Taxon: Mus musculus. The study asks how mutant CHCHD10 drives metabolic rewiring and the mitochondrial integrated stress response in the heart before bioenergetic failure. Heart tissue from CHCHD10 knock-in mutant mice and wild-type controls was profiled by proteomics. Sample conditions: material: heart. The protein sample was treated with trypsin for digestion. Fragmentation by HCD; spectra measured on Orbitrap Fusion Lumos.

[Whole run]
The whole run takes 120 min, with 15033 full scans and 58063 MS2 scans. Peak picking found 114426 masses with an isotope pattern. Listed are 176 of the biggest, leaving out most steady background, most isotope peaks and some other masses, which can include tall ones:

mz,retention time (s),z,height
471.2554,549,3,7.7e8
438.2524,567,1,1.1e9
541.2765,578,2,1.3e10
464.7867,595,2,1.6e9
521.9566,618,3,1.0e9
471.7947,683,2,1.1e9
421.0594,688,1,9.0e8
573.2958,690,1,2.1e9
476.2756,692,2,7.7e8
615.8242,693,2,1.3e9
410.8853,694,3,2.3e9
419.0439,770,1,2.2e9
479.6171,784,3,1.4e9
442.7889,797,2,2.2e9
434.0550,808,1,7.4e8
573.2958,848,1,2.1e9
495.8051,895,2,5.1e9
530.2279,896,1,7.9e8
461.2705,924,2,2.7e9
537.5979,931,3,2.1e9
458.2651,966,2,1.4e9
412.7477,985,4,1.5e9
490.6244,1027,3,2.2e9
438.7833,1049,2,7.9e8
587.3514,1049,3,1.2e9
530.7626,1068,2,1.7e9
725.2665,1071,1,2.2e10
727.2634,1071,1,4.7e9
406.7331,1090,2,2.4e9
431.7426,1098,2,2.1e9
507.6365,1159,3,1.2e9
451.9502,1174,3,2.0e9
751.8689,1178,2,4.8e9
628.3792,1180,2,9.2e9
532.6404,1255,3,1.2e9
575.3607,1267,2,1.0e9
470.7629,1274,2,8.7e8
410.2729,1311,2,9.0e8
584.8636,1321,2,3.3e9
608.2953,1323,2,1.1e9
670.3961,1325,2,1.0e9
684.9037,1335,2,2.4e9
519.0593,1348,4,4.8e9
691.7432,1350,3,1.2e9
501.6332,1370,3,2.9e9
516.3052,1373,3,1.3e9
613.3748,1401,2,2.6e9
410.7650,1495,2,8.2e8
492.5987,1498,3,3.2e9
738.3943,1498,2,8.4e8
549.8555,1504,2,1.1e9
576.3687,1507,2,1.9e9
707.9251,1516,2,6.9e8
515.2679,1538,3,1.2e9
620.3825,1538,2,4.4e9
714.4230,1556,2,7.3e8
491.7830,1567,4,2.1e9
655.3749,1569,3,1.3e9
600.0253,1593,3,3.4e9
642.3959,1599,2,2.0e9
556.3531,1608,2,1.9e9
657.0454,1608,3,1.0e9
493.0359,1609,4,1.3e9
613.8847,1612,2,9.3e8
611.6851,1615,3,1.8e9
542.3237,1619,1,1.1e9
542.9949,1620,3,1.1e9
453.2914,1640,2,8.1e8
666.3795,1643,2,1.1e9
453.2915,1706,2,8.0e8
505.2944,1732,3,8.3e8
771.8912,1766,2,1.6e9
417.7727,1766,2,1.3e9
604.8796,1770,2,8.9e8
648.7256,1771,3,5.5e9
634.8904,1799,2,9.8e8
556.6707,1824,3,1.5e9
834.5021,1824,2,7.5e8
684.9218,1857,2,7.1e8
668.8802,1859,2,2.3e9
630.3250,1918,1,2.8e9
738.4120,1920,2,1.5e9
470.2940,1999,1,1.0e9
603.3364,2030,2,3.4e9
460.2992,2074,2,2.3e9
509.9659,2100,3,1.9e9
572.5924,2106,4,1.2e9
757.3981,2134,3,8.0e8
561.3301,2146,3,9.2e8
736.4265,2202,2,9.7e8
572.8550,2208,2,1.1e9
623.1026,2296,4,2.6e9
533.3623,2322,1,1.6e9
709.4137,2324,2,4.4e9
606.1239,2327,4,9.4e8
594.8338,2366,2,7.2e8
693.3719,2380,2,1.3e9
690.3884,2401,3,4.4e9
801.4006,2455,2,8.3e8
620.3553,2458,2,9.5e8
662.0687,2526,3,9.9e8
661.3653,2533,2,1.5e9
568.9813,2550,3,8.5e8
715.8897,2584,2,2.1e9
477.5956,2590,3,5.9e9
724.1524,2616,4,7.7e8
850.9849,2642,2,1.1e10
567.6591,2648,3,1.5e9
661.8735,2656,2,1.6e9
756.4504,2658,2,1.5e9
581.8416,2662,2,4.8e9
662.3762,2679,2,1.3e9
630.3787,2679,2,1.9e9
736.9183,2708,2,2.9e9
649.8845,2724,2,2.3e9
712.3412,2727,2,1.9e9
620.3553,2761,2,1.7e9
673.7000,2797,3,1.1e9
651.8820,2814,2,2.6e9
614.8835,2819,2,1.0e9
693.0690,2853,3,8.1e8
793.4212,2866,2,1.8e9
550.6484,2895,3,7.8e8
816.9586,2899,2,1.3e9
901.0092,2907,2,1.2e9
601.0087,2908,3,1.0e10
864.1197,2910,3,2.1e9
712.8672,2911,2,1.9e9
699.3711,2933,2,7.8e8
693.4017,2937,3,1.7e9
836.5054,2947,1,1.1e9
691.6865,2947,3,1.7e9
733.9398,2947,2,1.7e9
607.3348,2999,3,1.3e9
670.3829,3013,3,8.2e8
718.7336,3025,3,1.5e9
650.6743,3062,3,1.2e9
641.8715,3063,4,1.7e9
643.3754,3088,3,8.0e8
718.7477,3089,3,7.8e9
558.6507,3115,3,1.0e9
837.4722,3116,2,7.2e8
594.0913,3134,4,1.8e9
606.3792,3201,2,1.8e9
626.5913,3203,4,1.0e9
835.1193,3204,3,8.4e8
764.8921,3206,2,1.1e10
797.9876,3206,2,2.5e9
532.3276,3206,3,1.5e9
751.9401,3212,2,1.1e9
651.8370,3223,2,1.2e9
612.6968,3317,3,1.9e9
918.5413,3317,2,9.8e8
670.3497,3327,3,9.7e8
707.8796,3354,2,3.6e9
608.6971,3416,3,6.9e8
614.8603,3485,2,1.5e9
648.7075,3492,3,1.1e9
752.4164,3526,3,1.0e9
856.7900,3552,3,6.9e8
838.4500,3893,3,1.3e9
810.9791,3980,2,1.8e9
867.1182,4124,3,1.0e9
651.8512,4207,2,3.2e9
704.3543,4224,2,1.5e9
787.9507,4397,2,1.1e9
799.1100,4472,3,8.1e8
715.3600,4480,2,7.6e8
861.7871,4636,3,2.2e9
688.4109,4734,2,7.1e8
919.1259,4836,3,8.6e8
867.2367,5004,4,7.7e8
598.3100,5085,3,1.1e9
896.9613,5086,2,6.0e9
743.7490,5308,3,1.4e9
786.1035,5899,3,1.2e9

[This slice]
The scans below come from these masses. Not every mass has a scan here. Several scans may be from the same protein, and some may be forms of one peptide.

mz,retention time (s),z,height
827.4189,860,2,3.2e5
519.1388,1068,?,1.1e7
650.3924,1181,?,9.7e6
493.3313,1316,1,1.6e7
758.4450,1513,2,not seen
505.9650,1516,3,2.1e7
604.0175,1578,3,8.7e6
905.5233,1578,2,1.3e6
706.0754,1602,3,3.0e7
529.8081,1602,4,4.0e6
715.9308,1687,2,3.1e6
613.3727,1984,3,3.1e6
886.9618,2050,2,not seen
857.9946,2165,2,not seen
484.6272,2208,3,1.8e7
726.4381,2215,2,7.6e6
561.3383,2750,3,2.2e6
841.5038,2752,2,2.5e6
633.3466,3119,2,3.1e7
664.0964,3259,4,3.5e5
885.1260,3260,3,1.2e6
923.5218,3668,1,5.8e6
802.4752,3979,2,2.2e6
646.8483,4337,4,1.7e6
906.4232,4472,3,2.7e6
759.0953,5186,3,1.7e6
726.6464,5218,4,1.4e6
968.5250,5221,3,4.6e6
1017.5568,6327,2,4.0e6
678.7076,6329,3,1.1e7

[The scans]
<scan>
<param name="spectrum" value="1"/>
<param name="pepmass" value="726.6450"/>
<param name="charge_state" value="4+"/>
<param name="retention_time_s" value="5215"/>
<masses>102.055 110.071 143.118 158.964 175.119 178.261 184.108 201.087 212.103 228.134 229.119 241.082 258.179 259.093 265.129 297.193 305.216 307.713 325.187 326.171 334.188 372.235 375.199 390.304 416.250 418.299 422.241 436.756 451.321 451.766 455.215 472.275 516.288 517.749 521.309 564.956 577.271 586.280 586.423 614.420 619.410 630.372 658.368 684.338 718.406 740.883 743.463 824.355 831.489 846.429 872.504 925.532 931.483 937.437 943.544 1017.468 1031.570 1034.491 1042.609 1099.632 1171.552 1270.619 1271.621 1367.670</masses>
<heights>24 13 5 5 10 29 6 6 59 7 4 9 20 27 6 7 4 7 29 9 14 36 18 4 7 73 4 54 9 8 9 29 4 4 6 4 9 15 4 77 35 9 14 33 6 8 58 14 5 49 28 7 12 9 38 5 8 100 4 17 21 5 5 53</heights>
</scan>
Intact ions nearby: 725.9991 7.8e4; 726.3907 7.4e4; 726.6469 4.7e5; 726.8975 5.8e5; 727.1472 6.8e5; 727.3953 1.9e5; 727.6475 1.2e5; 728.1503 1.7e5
Candidate: [TMTpro]-LPVEEAVGIPNIPVHPIGYNDAER, secure, 99%
Marked peaks: 102.055 (E immonium); 110.071 (H immonium); 175.119 (y1); 184.108 (int. PN-CO); 201.087 (int. EA); 212.103 (int. PN); 228.134 (int. NI); 229.119 (int. VE); 241.082 (int. EE-H2O); 259.093 (int. EE); 305.216 (tag ion); 325.187 (int. IPN); 326.171 (int. PVE); 334.188 (int. PVH); 375.199 (y3); 390.304 (a1); 418.299 (b1); 422.241 (int. PNIP); 455.215 (int. PVEE); 517.749 (y9++); 521.309 (int. PNIPV); 577.271 (y10-H2O++); 586.280 (y10++); 586.423 (a3); 614.420 (b3); 658.368 (int. PNIPVH); 684.338 (y12++); 740.883 (y13++); 743.463 (b4); 824.355 (y7); 846.429 (y15++); 872.504 (b5); 925.532 (b6-H2O); 931.483 (y17++); 937.437 (y8); 943.544 (b6); 1017.468 (y9-NH3); 1034.491 (y9); 1042.609 (b7); 1099.632 (b8); 1171.552 (y10); 1270.619 (y11); 1271.621 (y11 isotope); 1367.670 (y12)

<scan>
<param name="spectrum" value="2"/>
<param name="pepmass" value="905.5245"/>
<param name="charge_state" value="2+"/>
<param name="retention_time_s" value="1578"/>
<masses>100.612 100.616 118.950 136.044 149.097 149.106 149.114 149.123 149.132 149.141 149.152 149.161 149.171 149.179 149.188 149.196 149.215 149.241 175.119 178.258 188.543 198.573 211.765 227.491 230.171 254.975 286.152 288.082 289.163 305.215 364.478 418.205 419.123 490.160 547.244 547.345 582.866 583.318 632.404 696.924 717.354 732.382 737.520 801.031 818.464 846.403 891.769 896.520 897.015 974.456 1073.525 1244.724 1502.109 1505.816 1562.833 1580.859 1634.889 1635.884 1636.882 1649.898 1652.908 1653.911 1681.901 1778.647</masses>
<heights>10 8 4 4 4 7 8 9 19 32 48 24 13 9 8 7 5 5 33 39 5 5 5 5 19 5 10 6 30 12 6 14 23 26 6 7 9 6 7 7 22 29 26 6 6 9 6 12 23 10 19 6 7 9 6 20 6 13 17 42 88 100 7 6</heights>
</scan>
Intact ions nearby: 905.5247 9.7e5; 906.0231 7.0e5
Candidate: [TMTpro]-K[TMTpro]VQEAVEENR, secure, 99%
Marked peaks: 175.119 (y1); 289.163 (y2); 305.215 (tag ion); 418.205 (y3); 547.244 (y4); 582.866 (b5++); 632.404 (b6++); 696.924 (b7++); 717.354 (y6); 737.520 (b1); 818.464 (b9++); 846.403 (y7); 896.520 (precursor-H2O++); 897.015 (precursor-NH3++); 974.456 (y8); 1073.525 (y9)

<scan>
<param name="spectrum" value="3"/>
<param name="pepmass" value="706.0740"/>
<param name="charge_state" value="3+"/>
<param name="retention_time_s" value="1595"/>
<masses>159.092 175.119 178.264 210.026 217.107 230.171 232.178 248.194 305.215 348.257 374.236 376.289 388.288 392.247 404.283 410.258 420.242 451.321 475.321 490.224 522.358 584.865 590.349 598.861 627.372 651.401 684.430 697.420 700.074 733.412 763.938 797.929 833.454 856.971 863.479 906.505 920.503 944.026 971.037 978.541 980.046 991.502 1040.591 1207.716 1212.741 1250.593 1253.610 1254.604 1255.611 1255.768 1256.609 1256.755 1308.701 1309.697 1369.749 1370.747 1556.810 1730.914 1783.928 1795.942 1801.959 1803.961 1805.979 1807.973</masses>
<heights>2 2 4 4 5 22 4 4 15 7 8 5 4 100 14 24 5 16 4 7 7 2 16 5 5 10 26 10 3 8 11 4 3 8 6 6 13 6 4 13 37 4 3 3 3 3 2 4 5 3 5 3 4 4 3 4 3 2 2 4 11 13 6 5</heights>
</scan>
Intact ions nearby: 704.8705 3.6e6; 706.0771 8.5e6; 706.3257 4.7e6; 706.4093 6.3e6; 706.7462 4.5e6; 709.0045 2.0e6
Candidate: [TMTpro]-VADSSK[TMTpro]GPDEAK[TMTpro], secure, 99%
Marked peaks: 305.215 (tag ion); 376.289 (a1); 404.283 (b1); 451.321 (y1); 475.321 (b2); 522.358 (y2); 590.349 (b3); 598.861 (b6++); 627.372 (b7++); 651.401 (y3); 700.074 (precursor-H2O+++); 733.412 (b9++); 763.938 (y9++); 797.929 (b10++); 833.454 (b11++); 856.971 (y11++); 863.479 (y5); 920.503 (y6)

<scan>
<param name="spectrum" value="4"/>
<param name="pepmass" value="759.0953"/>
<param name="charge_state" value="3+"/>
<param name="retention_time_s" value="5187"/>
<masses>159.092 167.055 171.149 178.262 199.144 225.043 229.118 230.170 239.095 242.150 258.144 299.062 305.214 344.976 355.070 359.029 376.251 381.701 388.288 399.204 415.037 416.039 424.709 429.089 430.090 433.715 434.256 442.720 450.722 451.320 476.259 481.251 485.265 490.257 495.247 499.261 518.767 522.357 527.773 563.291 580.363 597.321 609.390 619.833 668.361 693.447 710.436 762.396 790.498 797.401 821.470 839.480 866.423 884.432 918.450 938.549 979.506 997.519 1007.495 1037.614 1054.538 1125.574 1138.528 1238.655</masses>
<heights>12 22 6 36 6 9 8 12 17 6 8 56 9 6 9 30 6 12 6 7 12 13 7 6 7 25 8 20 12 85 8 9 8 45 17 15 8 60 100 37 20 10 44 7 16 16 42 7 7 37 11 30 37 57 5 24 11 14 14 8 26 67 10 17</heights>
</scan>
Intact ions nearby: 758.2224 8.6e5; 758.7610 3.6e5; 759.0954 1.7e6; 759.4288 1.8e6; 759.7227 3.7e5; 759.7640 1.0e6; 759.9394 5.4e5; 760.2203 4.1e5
Candidate: [TMTpro]-EYAESIGAIVVETSAK[TMTpro], secure, 99%
Marked peaks: 171.149 (int. VV-CO); 199.144 (int. VV); 229.118 (int. VE); 242.150 (int. IGA); 258.144 (int. SIG); 305.214 (tag ion); 434.256 (b1); 451.320 (y1); 522.357 (y2); 597.321 (b2); 609.390 (y3); 668.361 (b3); 710.436 (y4); 797.401 (b4); 821.470 (y5-H2O); 839.480 (y5); 866.423 (b5-H2O); 884.432 (b5); 938.549 (y6); 979.506 (b6-H2O); 997.519 (b6); 1037.614 (y7); 1054.538 (b7); 1125.574 (b8); 1238.655 (b9)

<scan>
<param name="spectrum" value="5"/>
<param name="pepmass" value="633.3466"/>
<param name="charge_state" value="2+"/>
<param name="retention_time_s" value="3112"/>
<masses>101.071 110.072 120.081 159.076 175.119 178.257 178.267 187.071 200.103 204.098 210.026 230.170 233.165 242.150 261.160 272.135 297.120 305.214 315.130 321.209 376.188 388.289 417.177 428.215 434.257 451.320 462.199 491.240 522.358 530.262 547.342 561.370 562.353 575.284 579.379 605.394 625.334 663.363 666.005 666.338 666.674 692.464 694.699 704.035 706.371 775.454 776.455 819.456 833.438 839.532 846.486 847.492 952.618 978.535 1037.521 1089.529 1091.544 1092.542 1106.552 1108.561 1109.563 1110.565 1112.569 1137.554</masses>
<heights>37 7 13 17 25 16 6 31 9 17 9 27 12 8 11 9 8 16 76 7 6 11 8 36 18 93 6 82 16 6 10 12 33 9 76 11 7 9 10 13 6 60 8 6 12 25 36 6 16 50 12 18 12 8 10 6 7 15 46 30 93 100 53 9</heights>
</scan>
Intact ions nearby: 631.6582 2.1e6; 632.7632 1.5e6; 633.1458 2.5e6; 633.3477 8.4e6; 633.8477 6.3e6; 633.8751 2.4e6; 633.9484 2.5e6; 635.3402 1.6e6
Candidate: [TMTpro]-EILDAMNR, probable, 90%
Marked peaks: 175.119 (y1); 272.135 (y2-NH3); 305.214 (tag ion); 434.257 (b1); 491.240 (y4); 547.342 (b2); 775.454 (b4); 846.486 (b5)

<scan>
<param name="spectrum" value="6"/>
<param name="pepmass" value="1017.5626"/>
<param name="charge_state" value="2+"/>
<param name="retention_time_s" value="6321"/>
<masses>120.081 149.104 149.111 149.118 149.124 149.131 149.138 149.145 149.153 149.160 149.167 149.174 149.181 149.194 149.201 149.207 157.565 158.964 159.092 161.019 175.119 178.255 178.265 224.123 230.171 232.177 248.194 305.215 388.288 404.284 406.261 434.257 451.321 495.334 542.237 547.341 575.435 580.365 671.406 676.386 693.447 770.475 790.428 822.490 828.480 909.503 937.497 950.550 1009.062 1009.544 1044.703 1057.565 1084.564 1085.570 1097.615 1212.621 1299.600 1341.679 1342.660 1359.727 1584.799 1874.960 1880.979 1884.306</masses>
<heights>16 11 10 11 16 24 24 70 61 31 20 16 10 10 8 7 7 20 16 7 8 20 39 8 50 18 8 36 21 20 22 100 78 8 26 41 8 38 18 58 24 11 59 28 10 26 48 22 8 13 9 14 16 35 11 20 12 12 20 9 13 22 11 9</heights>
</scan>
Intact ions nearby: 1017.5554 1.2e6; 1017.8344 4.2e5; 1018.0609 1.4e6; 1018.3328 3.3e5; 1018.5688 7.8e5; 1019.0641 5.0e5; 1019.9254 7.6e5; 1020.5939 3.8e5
Candidate: [TMTpro]-ELENFFQELEK[TMTpro], probable, 90%
Marked peaks: 120.081 (F immonium); 305.215 (tag ion); 406.261 (a1); 434.257 (b1); 451.321 (y1); 547.341 (b2); 580.365 (y2); 676.386 (b3); 693.447 (y3); 790.428 (b4); 822.490 (y4); 909.503 (a5); 937.497 (b5); 950.550 (y5); 1084.564 (b6); 1097.615 (y6); 1212.621 (b7)

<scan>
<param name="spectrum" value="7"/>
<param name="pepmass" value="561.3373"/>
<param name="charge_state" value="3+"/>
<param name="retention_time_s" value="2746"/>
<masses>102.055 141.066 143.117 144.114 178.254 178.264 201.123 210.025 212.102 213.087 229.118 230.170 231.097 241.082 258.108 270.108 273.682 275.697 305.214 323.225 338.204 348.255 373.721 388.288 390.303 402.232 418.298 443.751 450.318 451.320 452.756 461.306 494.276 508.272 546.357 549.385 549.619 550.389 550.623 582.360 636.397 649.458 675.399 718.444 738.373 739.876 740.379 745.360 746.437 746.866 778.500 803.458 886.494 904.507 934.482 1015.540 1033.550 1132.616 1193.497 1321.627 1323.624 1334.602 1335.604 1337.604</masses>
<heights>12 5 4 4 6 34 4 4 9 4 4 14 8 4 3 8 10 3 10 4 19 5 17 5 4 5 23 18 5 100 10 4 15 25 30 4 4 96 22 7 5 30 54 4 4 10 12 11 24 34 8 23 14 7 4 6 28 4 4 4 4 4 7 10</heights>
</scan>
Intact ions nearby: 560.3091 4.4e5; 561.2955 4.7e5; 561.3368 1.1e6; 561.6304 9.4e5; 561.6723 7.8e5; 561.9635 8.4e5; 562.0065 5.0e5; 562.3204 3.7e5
Candidate: [TMTpro]-IQEAGTEVVK[TMTpro], secure, 99%
Marked peaks: 102.055 (E immonium); 201.123 (int. EV-CO); 213.087 (int. TE-H2O); 229.118 (int. EV); 231.097 (int. TE); 258.108 (int. QE); 275.697 (y2++); 305.214 (tag ion); 390.303 (a1); 418.298 (b1); 451.320 (y1); 546.357 (b2); 550.389 (y2); 649.458 (y3); 675.399 (b3); 718.444 (a4); 746.437 (b4); 778.500 (y4); 803.458 (b5); 886.494 (b6-H2O); 904.507 (b6); 1015.540 (b7-H2O); 1033.550 (b7); 1132.616 (b8)

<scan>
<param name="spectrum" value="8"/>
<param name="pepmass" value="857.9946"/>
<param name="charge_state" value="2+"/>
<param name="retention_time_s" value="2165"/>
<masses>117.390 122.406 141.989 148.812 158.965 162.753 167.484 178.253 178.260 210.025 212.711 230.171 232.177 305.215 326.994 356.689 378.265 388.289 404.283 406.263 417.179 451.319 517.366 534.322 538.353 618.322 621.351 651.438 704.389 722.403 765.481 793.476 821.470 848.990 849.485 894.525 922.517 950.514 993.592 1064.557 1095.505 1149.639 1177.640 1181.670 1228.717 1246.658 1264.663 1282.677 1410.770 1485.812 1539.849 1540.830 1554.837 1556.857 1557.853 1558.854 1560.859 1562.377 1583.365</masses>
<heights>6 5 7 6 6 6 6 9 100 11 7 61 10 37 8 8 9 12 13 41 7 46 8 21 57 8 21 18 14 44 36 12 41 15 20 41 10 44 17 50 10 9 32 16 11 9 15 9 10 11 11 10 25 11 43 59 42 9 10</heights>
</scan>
Candidate: [TMTpro]-TQSTVENLSK[TMTpro], secure, 99%
Marked peaks: 305.215 (tag ion); 378.265 (a1); 406.263 (b1); 451.319 (y1); 534.322 (b2); 538.353 (y2); 621.351 (b3); 651.438 (y3); 704.389 (b4-H2O); 722.403 (b4); 765.481 (y4); 793.476 (a5); 821.470 (b5); 848.990 (precursor-H2O++); 849.485 (precursor-NH3++); 894.525 (y5); 922.517 (a6); 950.514 (b6); 993.592 (y6); 1064.557 (b7); 1149.639 (a8); 1177.640 (b8); 1181.670 (y8); 1246.658 (b9-H2O); 1264.663 (b9)

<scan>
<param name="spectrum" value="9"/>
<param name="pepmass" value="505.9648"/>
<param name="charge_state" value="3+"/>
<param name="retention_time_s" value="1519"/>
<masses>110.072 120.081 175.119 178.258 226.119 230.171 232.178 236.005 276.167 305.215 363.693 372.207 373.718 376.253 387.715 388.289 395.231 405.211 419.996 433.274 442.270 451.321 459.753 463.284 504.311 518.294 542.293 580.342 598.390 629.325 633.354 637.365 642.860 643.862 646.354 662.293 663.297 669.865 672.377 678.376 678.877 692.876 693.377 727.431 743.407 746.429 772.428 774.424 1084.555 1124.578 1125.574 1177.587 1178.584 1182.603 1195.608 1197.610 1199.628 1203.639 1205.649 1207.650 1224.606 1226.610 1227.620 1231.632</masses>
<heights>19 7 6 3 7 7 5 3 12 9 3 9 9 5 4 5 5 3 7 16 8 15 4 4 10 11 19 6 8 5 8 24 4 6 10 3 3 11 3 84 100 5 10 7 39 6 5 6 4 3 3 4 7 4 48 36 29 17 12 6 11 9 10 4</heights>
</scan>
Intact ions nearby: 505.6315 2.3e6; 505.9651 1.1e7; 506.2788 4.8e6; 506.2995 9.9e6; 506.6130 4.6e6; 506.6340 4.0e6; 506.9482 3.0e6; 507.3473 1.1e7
Candidate: [TMTpro]-AGAEREFK[TMTpro], probable, 90%
Marked peaks: 120.081 (F immonium); 305.215 (tag ion); 376.253 (b1); 395.231 (b5++); 433.274 (b2); 442.270 (y4++); 451.321 (y1); 459.753 (b6++); 504.311 (b3); 598.390 (y2); 633.354 (b4); 727.431 (y3); 772.428 (b5-NH3)

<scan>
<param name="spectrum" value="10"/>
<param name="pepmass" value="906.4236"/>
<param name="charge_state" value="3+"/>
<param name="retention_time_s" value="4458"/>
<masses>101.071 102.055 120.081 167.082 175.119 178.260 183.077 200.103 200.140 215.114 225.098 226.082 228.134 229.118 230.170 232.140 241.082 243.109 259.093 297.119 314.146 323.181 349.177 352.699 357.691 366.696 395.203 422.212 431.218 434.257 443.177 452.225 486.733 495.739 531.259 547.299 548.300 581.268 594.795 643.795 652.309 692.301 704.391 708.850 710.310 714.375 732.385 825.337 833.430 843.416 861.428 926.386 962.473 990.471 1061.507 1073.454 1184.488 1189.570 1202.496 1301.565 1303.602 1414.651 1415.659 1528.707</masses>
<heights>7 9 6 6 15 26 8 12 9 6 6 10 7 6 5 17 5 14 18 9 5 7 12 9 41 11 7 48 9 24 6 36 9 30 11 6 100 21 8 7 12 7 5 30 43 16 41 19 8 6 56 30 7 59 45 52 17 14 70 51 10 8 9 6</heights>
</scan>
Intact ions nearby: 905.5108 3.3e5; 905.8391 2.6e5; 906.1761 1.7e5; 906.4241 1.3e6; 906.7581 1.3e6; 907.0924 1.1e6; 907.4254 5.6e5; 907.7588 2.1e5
Candidate: [TMTpro]-ENPSEEAQNLVEFTDEEGYGR, secure, 99%
Marked peaks: 101.071 (Q immonium); 102.055 (E immonium); 120.081 (F immonium); 175.119 (y1); 200.103 (int. AQ); 200.140 (int. NL-CO); 215.114 (y2-NH3); 228.134 (int. NL); 229.118 (int. VE); 232.140 (y2); 241.082 (int. EE-H2O); 243.109 (int. QN); 259.093 (int. EE); 314.146 (int. AQN); 395.203 (y3); 434.257 (b1); 443.177 (int. PSEE); 452.225 (y4); 548.300 (b2); 581.268 (y5); 692.301 (y6-H2O); 704.391 (a4); 710.310 (y6); 714.375 (b4-H2O); 732.385 (b4); 825.337 (y7); 833.430 (a5); 843.416 (b5-H2O); 861.428 (b5); 926.386 (y8); 962.473 (a6); 990.471 (b6); 1061.507 (b7); 1073.454 (y9); 1184.488 (y10-H2O); 1189.570 (b8); 1202.496 (y10); 1301.565 (y11); 1303.602 (b9); 1414.651 (y12); 1415.659 (y12 isotope)

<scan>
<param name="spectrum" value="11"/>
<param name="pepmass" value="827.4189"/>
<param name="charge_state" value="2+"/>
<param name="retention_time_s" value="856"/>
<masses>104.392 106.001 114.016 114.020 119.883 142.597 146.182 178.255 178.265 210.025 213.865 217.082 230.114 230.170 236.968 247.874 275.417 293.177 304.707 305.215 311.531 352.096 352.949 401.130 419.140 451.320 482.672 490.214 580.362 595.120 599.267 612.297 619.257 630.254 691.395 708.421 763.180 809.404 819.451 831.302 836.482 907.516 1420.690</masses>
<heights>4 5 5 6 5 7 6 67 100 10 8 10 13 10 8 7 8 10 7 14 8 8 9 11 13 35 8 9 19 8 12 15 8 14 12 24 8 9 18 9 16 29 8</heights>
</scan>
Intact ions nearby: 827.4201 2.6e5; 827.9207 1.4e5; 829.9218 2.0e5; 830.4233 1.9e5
Candidate: TDSDVTQAQQEK[TMTpro], secure, 99%
Marked peaks: 217.082 (b2); 305.215 (tag ion); 401.130 (b4-H2O); 419.140 (b4); 451.320 (y1); 580.362 (y2); 619.257 (b6); 691.395 (y3-NH3); 708.421 (y3); 819.451 (y4-NH3); 836.482 (y4); 907.516 (y5)

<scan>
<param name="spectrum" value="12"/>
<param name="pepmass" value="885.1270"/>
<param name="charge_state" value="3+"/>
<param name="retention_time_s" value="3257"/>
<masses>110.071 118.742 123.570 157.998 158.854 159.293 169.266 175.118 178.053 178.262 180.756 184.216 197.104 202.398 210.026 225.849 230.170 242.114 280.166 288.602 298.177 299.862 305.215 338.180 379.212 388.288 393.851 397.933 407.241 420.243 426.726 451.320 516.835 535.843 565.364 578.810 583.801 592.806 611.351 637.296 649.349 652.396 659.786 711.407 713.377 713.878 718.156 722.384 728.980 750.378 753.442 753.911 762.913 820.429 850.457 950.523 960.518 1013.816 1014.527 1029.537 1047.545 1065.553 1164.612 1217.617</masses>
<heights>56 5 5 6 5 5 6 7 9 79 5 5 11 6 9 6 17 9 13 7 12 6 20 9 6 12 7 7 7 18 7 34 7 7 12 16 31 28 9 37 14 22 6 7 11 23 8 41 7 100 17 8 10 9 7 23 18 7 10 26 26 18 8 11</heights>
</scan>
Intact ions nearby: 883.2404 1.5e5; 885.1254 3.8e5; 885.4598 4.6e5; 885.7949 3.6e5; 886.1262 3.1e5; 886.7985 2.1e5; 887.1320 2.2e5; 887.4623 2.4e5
Candidate: [TMTpro]-DC[Carbamidomethyl]GIPLSHLQVDGGM[Oxidation]TSNK[TMTpro], secure, 99%
Marked peaks: 110.071 (H immonium); 280.166 (int. PLS-H2O); 298.177 (int. PLS); 305.215 (tag ion); 338.180 (int. LSH); 379.212 (int. HLQ); 420.243 (b1); 451.320 (y1); 565.364 (y2); 583.801 (b8-H2O++); 592.806 (b8++); 637.296 (b3); 649.349 (b9++); 652.396 (y3); 713.377 (b10++); 722.384 (a4); 750.378 (b4); 753.442 (y4); 753.911 (b11-H2O++); 762.913 (b11++); 820.429 (b12++); 950.523 (y7-CH4SO); 960.518 (b6); 1014.527 (y7); 1029.537 (b7-H2O); 1047.545 (b7); 1065.553 (y8-CH4SO); 1164.612 (y9-CH4SO)

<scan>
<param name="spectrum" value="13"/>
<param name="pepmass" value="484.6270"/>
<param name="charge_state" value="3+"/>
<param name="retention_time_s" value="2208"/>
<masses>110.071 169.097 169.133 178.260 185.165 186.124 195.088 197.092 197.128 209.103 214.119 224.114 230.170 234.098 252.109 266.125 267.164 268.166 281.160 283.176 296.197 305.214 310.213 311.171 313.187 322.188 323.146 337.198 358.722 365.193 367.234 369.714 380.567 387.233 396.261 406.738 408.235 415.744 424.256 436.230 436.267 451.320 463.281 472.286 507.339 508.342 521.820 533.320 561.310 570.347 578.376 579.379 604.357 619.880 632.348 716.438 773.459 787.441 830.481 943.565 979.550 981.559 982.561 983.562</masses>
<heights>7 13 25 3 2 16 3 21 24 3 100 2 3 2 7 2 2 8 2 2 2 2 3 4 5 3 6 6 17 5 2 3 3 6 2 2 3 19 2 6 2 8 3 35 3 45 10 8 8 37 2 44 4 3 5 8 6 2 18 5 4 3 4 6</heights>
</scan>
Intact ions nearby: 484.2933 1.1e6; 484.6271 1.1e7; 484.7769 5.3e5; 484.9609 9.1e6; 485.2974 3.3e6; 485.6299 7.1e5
Candidate: VNVPVIGGHAGK[TMTpro], secure, 99%
Marked peaks: 110.071 (H immonium); 169.133 (int. VP-CO); 186.124 (a2); 195.088 (int. GH); 197.092 (b2-NH3); 197.128 (int. VP); 209.103 (int. HA); 214.119 (b2); 252.109 (int. GGH); 266.125 (int. GHA); 296.197 (int. VPV); 305.214 (tag ion); 310.213 (int. PVI); 311.171 (int. NVP); 313.187 (b3); 323.146 (int. GGHA); 358.722 (y4++); 365.193 (int. IGGH); 367.234 (int. PVIG); 380.567 (y9+++); 387.233 (y5++); 415.744 (y6++); 424.256 (int. PVIGG); 451.320 (y1); 472.286 (y7++); 508.342 (y2); 521.820 (y8++); 570.347 (y9++); 579.379 (y3); 619.880 (y10++); 716.438 (y4); 773.459 (y5); 830.481 (y6); 943.565 (y7)

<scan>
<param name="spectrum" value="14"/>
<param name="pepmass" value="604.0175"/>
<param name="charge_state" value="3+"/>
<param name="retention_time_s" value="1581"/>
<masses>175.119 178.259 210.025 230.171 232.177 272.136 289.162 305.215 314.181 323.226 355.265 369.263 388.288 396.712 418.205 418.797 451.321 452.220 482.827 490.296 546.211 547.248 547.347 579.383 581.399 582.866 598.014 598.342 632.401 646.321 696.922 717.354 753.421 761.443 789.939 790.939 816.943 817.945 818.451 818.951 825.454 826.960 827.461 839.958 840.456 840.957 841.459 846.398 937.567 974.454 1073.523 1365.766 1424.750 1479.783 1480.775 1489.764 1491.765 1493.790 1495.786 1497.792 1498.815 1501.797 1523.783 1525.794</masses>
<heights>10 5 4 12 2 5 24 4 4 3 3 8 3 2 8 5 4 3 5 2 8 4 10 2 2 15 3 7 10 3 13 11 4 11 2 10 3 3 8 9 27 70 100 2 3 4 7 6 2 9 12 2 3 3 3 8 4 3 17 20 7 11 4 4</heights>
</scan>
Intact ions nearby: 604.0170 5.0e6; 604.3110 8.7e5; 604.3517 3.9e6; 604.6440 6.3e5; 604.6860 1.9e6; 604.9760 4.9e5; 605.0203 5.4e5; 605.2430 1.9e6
Same neutral mass as scan 2, in a different charge state and at about the same time. Recurring here: that scan's y1, y2, y3, y4, y6, y7, y8 and y9.
Candidate: [TMTpro]-K[TMTpro]VQEAVEENR, secure, 99%
Marked peaks: 175.119 (y1); 272.136 (y2-NH3); 289.162 (y2); 305.215 (tag ion); 369.263 (b1++); 418.205 (y3); 418.797 (b2++); 482.827 (b3++); 547.248 (y4); 547.347 (b4++); 582.866 (b5++); 598.014 (precursor-H2O+++); 598.342 (precursor-NH3+++); 632.401 (b6++); 646.321 (y5); 696.922 (b7++); 717.354 (y6); 761.443 (b8++); 846.398 (y7); 974.454 (y8); 1073.523 (y9)

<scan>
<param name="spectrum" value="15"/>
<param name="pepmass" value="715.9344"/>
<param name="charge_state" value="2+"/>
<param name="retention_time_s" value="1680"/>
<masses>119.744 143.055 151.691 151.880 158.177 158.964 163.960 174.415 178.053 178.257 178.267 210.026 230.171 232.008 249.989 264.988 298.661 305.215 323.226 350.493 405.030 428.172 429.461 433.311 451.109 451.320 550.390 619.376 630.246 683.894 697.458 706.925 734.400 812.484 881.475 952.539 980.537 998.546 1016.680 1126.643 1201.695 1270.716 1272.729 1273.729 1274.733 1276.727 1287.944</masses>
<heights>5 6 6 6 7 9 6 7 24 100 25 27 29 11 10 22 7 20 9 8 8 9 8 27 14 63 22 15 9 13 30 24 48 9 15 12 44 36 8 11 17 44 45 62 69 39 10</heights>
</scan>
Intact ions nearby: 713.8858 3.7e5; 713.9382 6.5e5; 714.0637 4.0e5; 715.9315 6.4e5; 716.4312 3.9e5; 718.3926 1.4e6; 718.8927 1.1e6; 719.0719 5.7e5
Candidate: [TMTpro]-KGEDFVK[TMTpro], uncertain, 50%; K[TMTpro]GEDFVK[TMTpro], outside chance, 30%
Marked peaks (best match): 305.215 (tag ion); 433.311 (b1); 451.320 (y1); 550.390 (y2); 619.376 (b3); 697.458 (y3); 706.925 (precursor-H2O++); 734.400 (b4); 812.484 (y4); 881.475 (b5); 952.539 (a6); 980.537 (b6); 998.546 (y6)

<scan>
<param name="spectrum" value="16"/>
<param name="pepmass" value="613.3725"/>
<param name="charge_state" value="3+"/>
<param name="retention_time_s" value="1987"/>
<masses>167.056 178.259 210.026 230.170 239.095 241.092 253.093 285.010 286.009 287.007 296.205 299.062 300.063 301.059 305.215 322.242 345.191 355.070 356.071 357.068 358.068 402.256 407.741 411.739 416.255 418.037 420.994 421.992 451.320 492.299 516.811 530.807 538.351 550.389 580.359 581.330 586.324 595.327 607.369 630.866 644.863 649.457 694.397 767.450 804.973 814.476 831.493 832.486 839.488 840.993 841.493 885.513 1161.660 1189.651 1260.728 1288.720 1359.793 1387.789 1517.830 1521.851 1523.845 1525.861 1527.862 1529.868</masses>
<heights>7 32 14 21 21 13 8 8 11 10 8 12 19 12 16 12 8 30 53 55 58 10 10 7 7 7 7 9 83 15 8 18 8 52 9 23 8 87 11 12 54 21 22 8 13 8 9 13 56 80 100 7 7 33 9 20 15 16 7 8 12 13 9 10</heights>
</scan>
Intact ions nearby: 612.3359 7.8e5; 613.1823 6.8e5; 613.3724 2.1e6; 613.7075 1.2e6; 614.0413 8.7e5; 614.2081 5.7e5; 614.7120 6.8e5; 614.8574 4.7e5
Compared with scan 7, this peptide measures about 156.11 Da heavier. The peaks in common include scan 7's y1, y2 and y3. Shifted by that mass: that scan's b7 to 1189.651 (b8 here), b8 to 1288.720 (b9 here).
Candidate: [TMTpro]-RIQEAGTEVVK[TMTpro], secure, 99%
Marked peaks: 305.215 (tag ion); 407.741 (b4-NH3++); 416.255 (b4++); 451.320 (y1); 530.807 (b7++); 550.389 (y2); 586.324 (b8-H2O++); 595.327 (b8++); 607.369 (precursor-H2O+++); 644.863 (b9++); 649.457 (y3); 694.397 (b10++); 814.476 (b4-NH3); 885.513 (b5-NH3); 1161.660 (a8); 1189.651 (b8); 1260.728 (a9); 1288.720 (b9); 1359.793 (y10-H2O); 1387.789 (b10)

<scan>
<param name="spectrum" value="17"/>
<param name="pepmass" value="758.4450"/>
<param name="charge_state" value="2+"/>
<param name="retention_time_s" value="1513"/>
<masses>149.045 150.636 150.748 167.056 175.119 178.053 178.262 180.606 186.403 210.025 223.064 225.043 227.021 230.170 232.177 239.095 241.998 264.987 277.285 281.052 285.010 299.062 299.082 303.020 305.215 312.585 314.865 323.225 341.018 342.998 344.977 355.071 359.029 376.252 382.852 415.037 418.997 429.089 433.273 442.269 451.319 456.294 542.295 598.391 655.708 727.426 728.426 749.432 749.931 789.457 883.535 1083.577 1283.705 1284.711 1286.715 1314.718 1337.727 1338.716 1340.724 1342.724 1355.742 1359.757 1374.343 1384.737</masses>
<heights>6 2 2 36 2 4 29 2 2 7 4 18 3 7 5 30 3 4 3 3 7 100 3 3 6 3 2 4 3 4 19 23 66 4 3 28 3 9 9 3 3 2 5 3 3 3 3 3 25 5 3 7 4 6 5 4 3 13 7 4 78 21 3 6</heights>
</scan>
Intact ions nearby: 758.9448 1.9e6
Same neutral mass as scan 9, in a different charge state and at about the same time. The peaks in common include that scan's b1, b2, y1, y2, y3 and y4++.
Candidate: [TMTpro]-AGAEREFK[TMTpro], probable, 90%
Marked peaks: 305.215 (tag ion); 376.252 (b1); 433.273 (b2); 442.269 (y4++); 451.319 (y1); 598.391 (y2); 727.426 (y3); 749.432 (precursor-H2O++); 749.931 (precursor-NH3++); 789.457 (b5); 883.535 (y4)

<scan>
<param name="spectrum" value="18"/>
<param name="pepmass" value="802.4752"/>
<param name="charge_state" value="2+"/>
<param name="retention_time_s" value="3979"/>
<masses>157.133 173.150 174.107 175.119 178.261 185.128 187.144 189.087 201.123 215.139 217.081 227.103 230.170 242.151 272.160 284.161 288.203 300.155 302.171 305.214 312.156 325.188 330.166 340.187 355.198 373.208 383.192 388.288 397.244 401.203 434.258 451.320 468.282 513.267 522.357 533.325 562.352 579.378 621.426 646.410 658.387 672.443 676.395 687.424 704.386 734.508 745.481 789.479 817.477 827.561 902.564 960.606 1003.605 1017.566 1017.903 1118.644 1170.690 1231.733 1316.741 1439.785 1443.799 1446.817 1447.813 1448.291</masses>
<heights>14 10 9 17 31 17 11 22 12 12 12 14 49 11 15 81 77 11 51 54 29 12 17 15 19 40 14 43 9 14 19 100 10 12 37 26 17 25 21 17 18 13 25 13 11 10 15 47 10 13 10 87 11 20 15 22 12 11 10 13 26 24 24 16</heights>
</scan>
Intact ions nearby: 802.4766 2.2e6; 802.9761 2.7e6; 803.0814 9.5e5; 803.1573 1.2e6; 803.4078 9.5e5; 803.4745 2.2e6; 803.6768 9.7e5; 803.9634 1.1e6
Candidate: [TMTpro]-EVLVQGTIGDLR, probable, 90%
Marked peaks: 175.119 (y1); 288.203 (y2); 305.214 (tag ion); 434.258 (b1); 533.325 (b2); 646.410 (b3); 745.481 (b4); 1170.690 (y11); 1316.741 (b10)

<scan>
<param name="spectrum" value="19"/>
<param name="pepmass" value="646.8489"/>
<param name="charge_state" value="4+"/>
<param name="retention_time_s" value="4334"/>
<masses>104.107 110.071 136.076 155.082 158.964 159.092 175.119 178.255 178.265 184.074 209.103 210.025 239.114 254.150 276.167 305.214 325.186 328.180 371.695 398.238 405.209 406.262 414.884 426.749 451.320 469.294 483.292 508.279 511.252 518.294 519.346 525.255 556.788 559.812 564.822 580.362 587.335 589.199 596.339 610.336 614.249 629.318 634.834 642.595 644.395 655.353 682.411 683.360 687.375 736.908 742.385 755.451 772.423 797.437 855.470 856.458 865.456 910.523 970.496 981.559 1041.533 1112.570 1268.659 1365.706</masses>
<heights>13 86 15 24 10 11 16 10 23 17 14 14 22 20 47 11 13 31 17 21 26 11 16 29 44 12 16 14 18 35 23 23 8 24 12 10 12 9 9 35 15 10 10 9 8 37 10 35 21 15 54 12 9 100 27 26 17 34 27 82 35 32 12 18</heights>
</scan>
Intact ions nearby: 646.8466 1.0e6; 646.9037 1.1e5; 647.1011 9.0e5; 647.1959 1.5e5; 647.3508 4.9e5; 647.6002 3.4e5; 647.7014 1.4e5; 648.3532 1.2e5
Candidate: [TMTpro]-TLYDIAHTPGVAADLSHIETR, secure, 99%
Marked peaks: 110.071 (H immonium); 136.076 (Y immonium); 155.082 (int. PG); 175.119 (y1); 209.103 (int. AH); 239.114 (int. HT); 254.150 (int. PGV); 276.167 (y2); 305.214 (tag ion); 325.186 (int. PGVA); 328.180 (y5++); 371.695 (y6++); 405.209 (y3); 406.262 (b1); 511.252 (int. PGVAAD); 518.294 (y4); 519.346 (b2); 556.788 (y10++); 559.812 (b7++); 610.336 (b8++); 634.834 (y12++); 642.595 (precursor-NH3++++); 655.353 (y5); 682.411 (b3); 683.360 (y13++); 687.375 (b10++); 736.908 (b11++); 742.385 (y6); 772.423 (b12++); 797.437 (b4); 855.470 (y7); 856.458 (b14-H2O++); 865.456 (b14++); 910.523 (b5); 970.496 (y8); 981.559 (b6); 1041.533 (y9); 1112.570 (y10); 1268.659 (y12); 1365.706 (y13)

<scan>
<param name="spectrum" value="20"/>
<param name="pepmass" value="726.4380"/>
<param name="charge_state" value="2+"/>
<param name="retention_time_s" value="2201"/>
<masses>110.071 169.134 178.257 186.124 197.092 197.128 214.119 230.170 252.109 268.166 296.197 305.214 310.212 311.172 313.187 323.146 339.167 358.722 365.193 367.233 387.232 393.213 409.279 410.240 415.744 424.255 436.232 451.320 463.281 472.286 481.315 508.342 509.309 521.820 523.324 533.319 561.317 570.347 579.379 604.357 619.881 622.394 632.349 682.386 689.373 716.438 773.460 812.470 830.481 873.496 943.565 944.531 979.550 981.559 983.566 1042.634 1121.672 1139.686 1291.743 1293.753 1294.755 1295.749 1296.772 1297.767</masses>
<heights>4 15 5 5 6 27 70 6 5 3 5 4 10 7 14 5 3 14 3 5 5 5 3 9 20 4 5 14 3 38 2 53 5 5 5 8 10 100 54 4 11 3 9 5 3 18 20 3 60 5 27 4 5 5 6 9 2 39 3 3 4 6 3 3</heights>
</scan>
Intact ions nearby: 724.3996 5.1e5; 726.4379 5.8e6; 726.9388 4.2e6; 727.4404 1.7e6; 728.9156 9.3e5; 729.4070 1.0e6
Same neutral mass as scan 13, in a different charge state and at about the same time. The peaks in common include that scan's y5, y6, y6++, y7, y7++, y8++, y9++ and y10++.
Candidate: VNVPVIGGHAGK[TMTpro], secure, 99%
Marked peaks: 110.071 (H immonium); 169.134 (int. VP-CO); 186.124 (a2); 197.092 (b2-NH3); 197.128 (int. VP); 214.119 (b2); 252.109 (int. GGH); 296.197 (int. VPV); 305.214 (tag ion); 310.212 (int. PVI); 311.172 (int. NVP); 313.187 (b3); 323.146 (int. GGHA); 365.193 (int. IGGH); 367.233 (int. PVIG); 393.213 (b4-NH3); 409.279 (int. VPVI); 410.240 (b4); 415.744 (y6++); 424.255 (int. PVIGG); 451.320 (y1); 472.286 (y7++); 481.315 (a5); 508.342 (y2); 509.309 (b5); 521.820 (y8++); 561.317 (int. PVIGGH); 570.347 (y9++); 579.379 (y3); 619.881 (y10++); 622.394 (b6); 716.438 (y4); 773.460 (y5); 830.481 (y6); 873.496 (b9); 943.565 (y7); 944.531 (b10); 1042.634 (y8); 1139.686 (y9)

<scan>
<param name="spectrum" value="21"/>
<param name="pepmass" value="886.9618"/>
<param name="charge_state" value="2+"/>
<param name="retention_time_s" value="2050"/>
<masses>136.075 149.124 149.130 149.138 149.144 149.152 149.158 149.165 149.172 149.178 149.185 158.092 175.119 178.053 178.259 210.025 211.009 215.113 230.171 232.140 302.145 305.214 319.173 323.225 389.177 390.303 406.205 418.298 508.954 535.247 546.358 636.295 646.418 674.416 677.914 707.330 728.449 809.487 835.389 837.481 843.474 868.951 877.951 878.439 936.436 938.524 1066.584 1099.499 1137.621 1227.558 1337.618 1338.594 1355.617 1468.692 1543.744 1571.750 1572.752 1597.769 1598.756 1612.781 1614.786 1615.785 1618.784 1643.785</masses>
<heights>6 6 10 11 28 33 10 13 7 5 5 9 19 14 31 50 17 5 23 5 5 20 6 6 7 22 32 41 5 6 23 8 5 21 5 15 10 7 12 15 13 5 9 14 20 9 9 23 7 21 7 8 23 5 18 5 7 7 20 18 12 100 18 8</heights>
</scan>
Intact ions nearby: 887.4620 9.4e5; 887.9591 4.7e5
Candidate: [TMTpro]-LQQYTQATESSGR, secure, 99%
Marked peaks: 136.075 (Y immonium); 158.092 (y1-NH3); 175.119 (y1); 215.113 (y2-NH3); 232.140 (y2); 302.145 (y3-NH3); 305.214 (tag ion); 319.173 (y3); 389.177 (y4-NH3); 390.303 (a1); 406.205 (y4); 418.298 (b1); 535.247 (y5); 546.358 (b2); 636.295 (y6); 646.418 (a3); 674.416 (b3); 707.330 (y7); 809.487 (a4); 835.389 (y8); 837.481 (b4); 877.951 (precursor-H2O++); 878.439 (precursor-NH3++); 936.436 (y9); 938.524 (b5); 1066.584 (b6); 1099.499 (y10); 1137.621 (b7); 1227.558 (y11); 1337.618 (y12-H2O); 1338.594 (y12-NH3); 1355.617 (y12)

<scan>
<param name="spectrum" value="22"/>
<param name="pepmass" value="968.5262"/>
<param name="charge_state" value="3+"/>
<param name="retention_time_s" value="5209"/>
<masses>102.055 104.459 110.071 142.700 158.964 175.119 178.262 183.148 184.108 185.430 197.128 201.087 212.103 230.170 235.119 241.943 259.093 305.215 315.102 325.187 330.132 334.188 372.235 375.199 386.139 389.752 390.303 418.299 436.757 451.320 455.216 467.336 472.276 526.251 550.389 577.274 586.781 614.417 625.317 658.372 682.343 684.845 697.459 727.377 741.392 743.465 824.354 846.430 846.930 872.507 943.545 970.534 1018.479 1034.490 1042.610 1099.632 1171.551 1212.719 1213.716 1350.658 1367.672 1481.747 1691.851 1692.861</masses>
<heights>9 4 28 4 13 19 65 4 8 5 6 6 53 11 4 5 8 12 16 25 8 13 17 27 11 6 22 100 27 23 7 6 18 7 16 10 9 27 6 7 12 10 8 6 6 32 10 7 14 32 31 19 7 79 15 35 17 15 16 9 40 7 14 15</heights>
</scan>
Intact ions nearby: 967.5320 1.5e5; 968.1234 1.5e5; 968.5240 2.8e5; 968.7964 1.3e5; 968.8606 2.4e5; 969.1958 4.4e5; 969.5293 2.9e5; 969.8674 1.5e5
Same neutral mass as scan 1, in a different charge state and at about the same time. The peaks in common include scan 1's b8, y1, y3, y7, y9, y10, y12 and y15++.
Candidate: [TMTpro]-LPVEEAVGIPNIPVHPIGYNDAER, secure, 99%
Marked peaks: 102.055 (E immonium); 110.071 (H immonium); 175.119 (y1); 184.108 (int. PN-CO); 197.128 (int. PV); 201.087 (int. EA); 212.103 (int. PN); 235.119 (int. HP); 259.093 (int. EE); 305.215 (tag ion); 325.187 (int. IPN); 330.132 (int. EEA); 334.188 (int. PVH); 375.199 (y3); 390.303 (a1); 418.299 (b1); 455.216 (int. PVEE); 526.251 (int. PVEEA); 577.274 (y10-H2O++); 614.417 (b3); 625.317 (int. PVEEAV); 658.372 (int. PNIPVH); 743.465 (b4); 824.354 (y7); 846.430 (y15++); 846.930 (y15++ isotope); 872.507 (b5); 943.545 (b6); 1034.490 (y9); 1042.610 (b7); 1099.632 (b8); 1171.551 (y10); 1212.719 (b9); 1213.716 (b9 isotope); 1367.672 (y12); 1691.851 (y15); 1692.861 (y15 isotope)

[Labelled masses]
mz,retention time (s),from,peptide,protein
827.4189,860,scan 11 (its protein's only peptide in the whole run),TDSDVTQAQQEK[TMTpro],Angel2 (rests on one peptide)
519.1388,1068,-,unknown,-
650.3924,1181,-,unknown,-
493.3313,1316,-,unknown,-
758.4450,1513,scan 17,[TMTpro]-AGAEREFK[TMTpro],Slc25a5
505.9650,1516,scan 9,[TMTpro]-AGAEREFK[TMTpro],Slc25a5
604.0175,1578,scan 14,[TMTpro]-K[TMTpro]VQEAVEENR,Gk
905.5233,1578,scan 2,[TMTpro]-K[TMTpro]VQEAVEENR,Gk
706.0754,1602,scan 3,[TMTpro]-VADSSK[TMTpro]GPDEAK[TMTpro],Syncrip
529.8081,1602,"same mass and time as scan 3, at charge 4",[TMTpro]-VADSSK[TMTpro]GPDEAK[TMTpro],Syncrip
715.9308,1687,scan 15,[TMTpro]-KGEDFVK[TMTpro] (only a guess),"Mdh2, if the peptide is right"
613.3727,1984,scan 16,[TMTpro]-RIQEAGTEVVK[TMTpro],Mdh2
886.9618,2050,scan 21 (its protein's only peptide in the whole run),[TMTpro]-LQQYTQATESSGR,Lsp1 (rests on one peptide)
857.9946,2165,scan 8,[TMTpro]-TQSTVENLSK[TMTpro],Gk
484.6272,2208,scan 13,VNVPVIGGHAGK[TMTpro],Mdh2
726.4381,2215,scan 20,VNVPVIGGHAGK[TMTpro],Mdh2
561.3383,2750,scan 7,[TMTpro]-IQEAGTEVVK[TMTpro],Mdh2
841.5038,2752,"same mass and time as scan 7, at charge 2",[TMTpro]-IQEAGTEVVK[TMTpro],Mdh2
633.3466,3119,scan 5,[TMTpro]-EILDAMNR,Gk (or a close relative)
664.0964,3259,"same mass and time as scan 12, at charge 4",[TMTpro]-DC[Carbamidomethyl]GIPLSHLQVDGGM[Oxidation]TSNK[TMTpro],Gk
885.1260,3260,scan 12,[TMTpro]-DC[Carbamidomethyl]GIPLSHLQVDGGM[Oxidation]TSNK[TMTpro],Gk
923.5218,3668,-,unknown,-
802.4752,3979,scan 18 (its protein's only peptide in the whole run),[TMTpro]-EVLVQGTIGDLR,Dhdh (rests on one peptide)
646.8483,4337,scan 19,[TMTpro]-TLYDIAHTPGVAADLSHIETR,Mdh2
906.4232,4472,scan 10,[TMTpro]-ENPSEEAQNLVEFTDEEGYGR,Sf3a3
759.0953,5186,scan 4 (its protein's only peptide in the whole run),[TMTpro]-EYAESIGAIVVETSAK[TMTpro],Rab31 (rests on one peptide)
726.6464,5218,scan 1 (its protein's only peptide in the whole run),[TMTpro]-LPVEEAVGIPNIPVHPIGYNDAER,Naalad2 (rests on one peptide)
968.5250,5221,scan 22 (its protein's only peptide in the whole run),[TMTpro]-LPVEEAVGIPNIPVHPIGYNDAER,Naalad2 (rests on one peptide)
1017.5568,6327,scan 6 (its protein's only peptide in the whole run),[TMTpro]-ELENFFQELEK[TMTpro],Calb2 (rests on one peptide)
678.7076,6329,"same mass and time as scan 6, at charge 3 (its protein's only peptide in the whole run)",[TMTpro]-ELENFFQELEK[TMTpro],Calb2 (rests on one peptide)

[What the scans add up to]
- Scans 2, 5, 8, 12 and 14: 4 peptides of Glycerol kinase (Gk, Q64516). These scans cover residues 119-128, 163-172 and 412-438 of its 559 residues. 1 of the peptides could also come from a close relative.
- Scans 7, 13, 16, 19 and 20: 4 peptides of Malate dehydrogenase, mitochondrial (Mdh2, P08249). These scans cover residues 54-74, 192-203 and 229-239 of its 338 residues. Scan 15 may belong here too.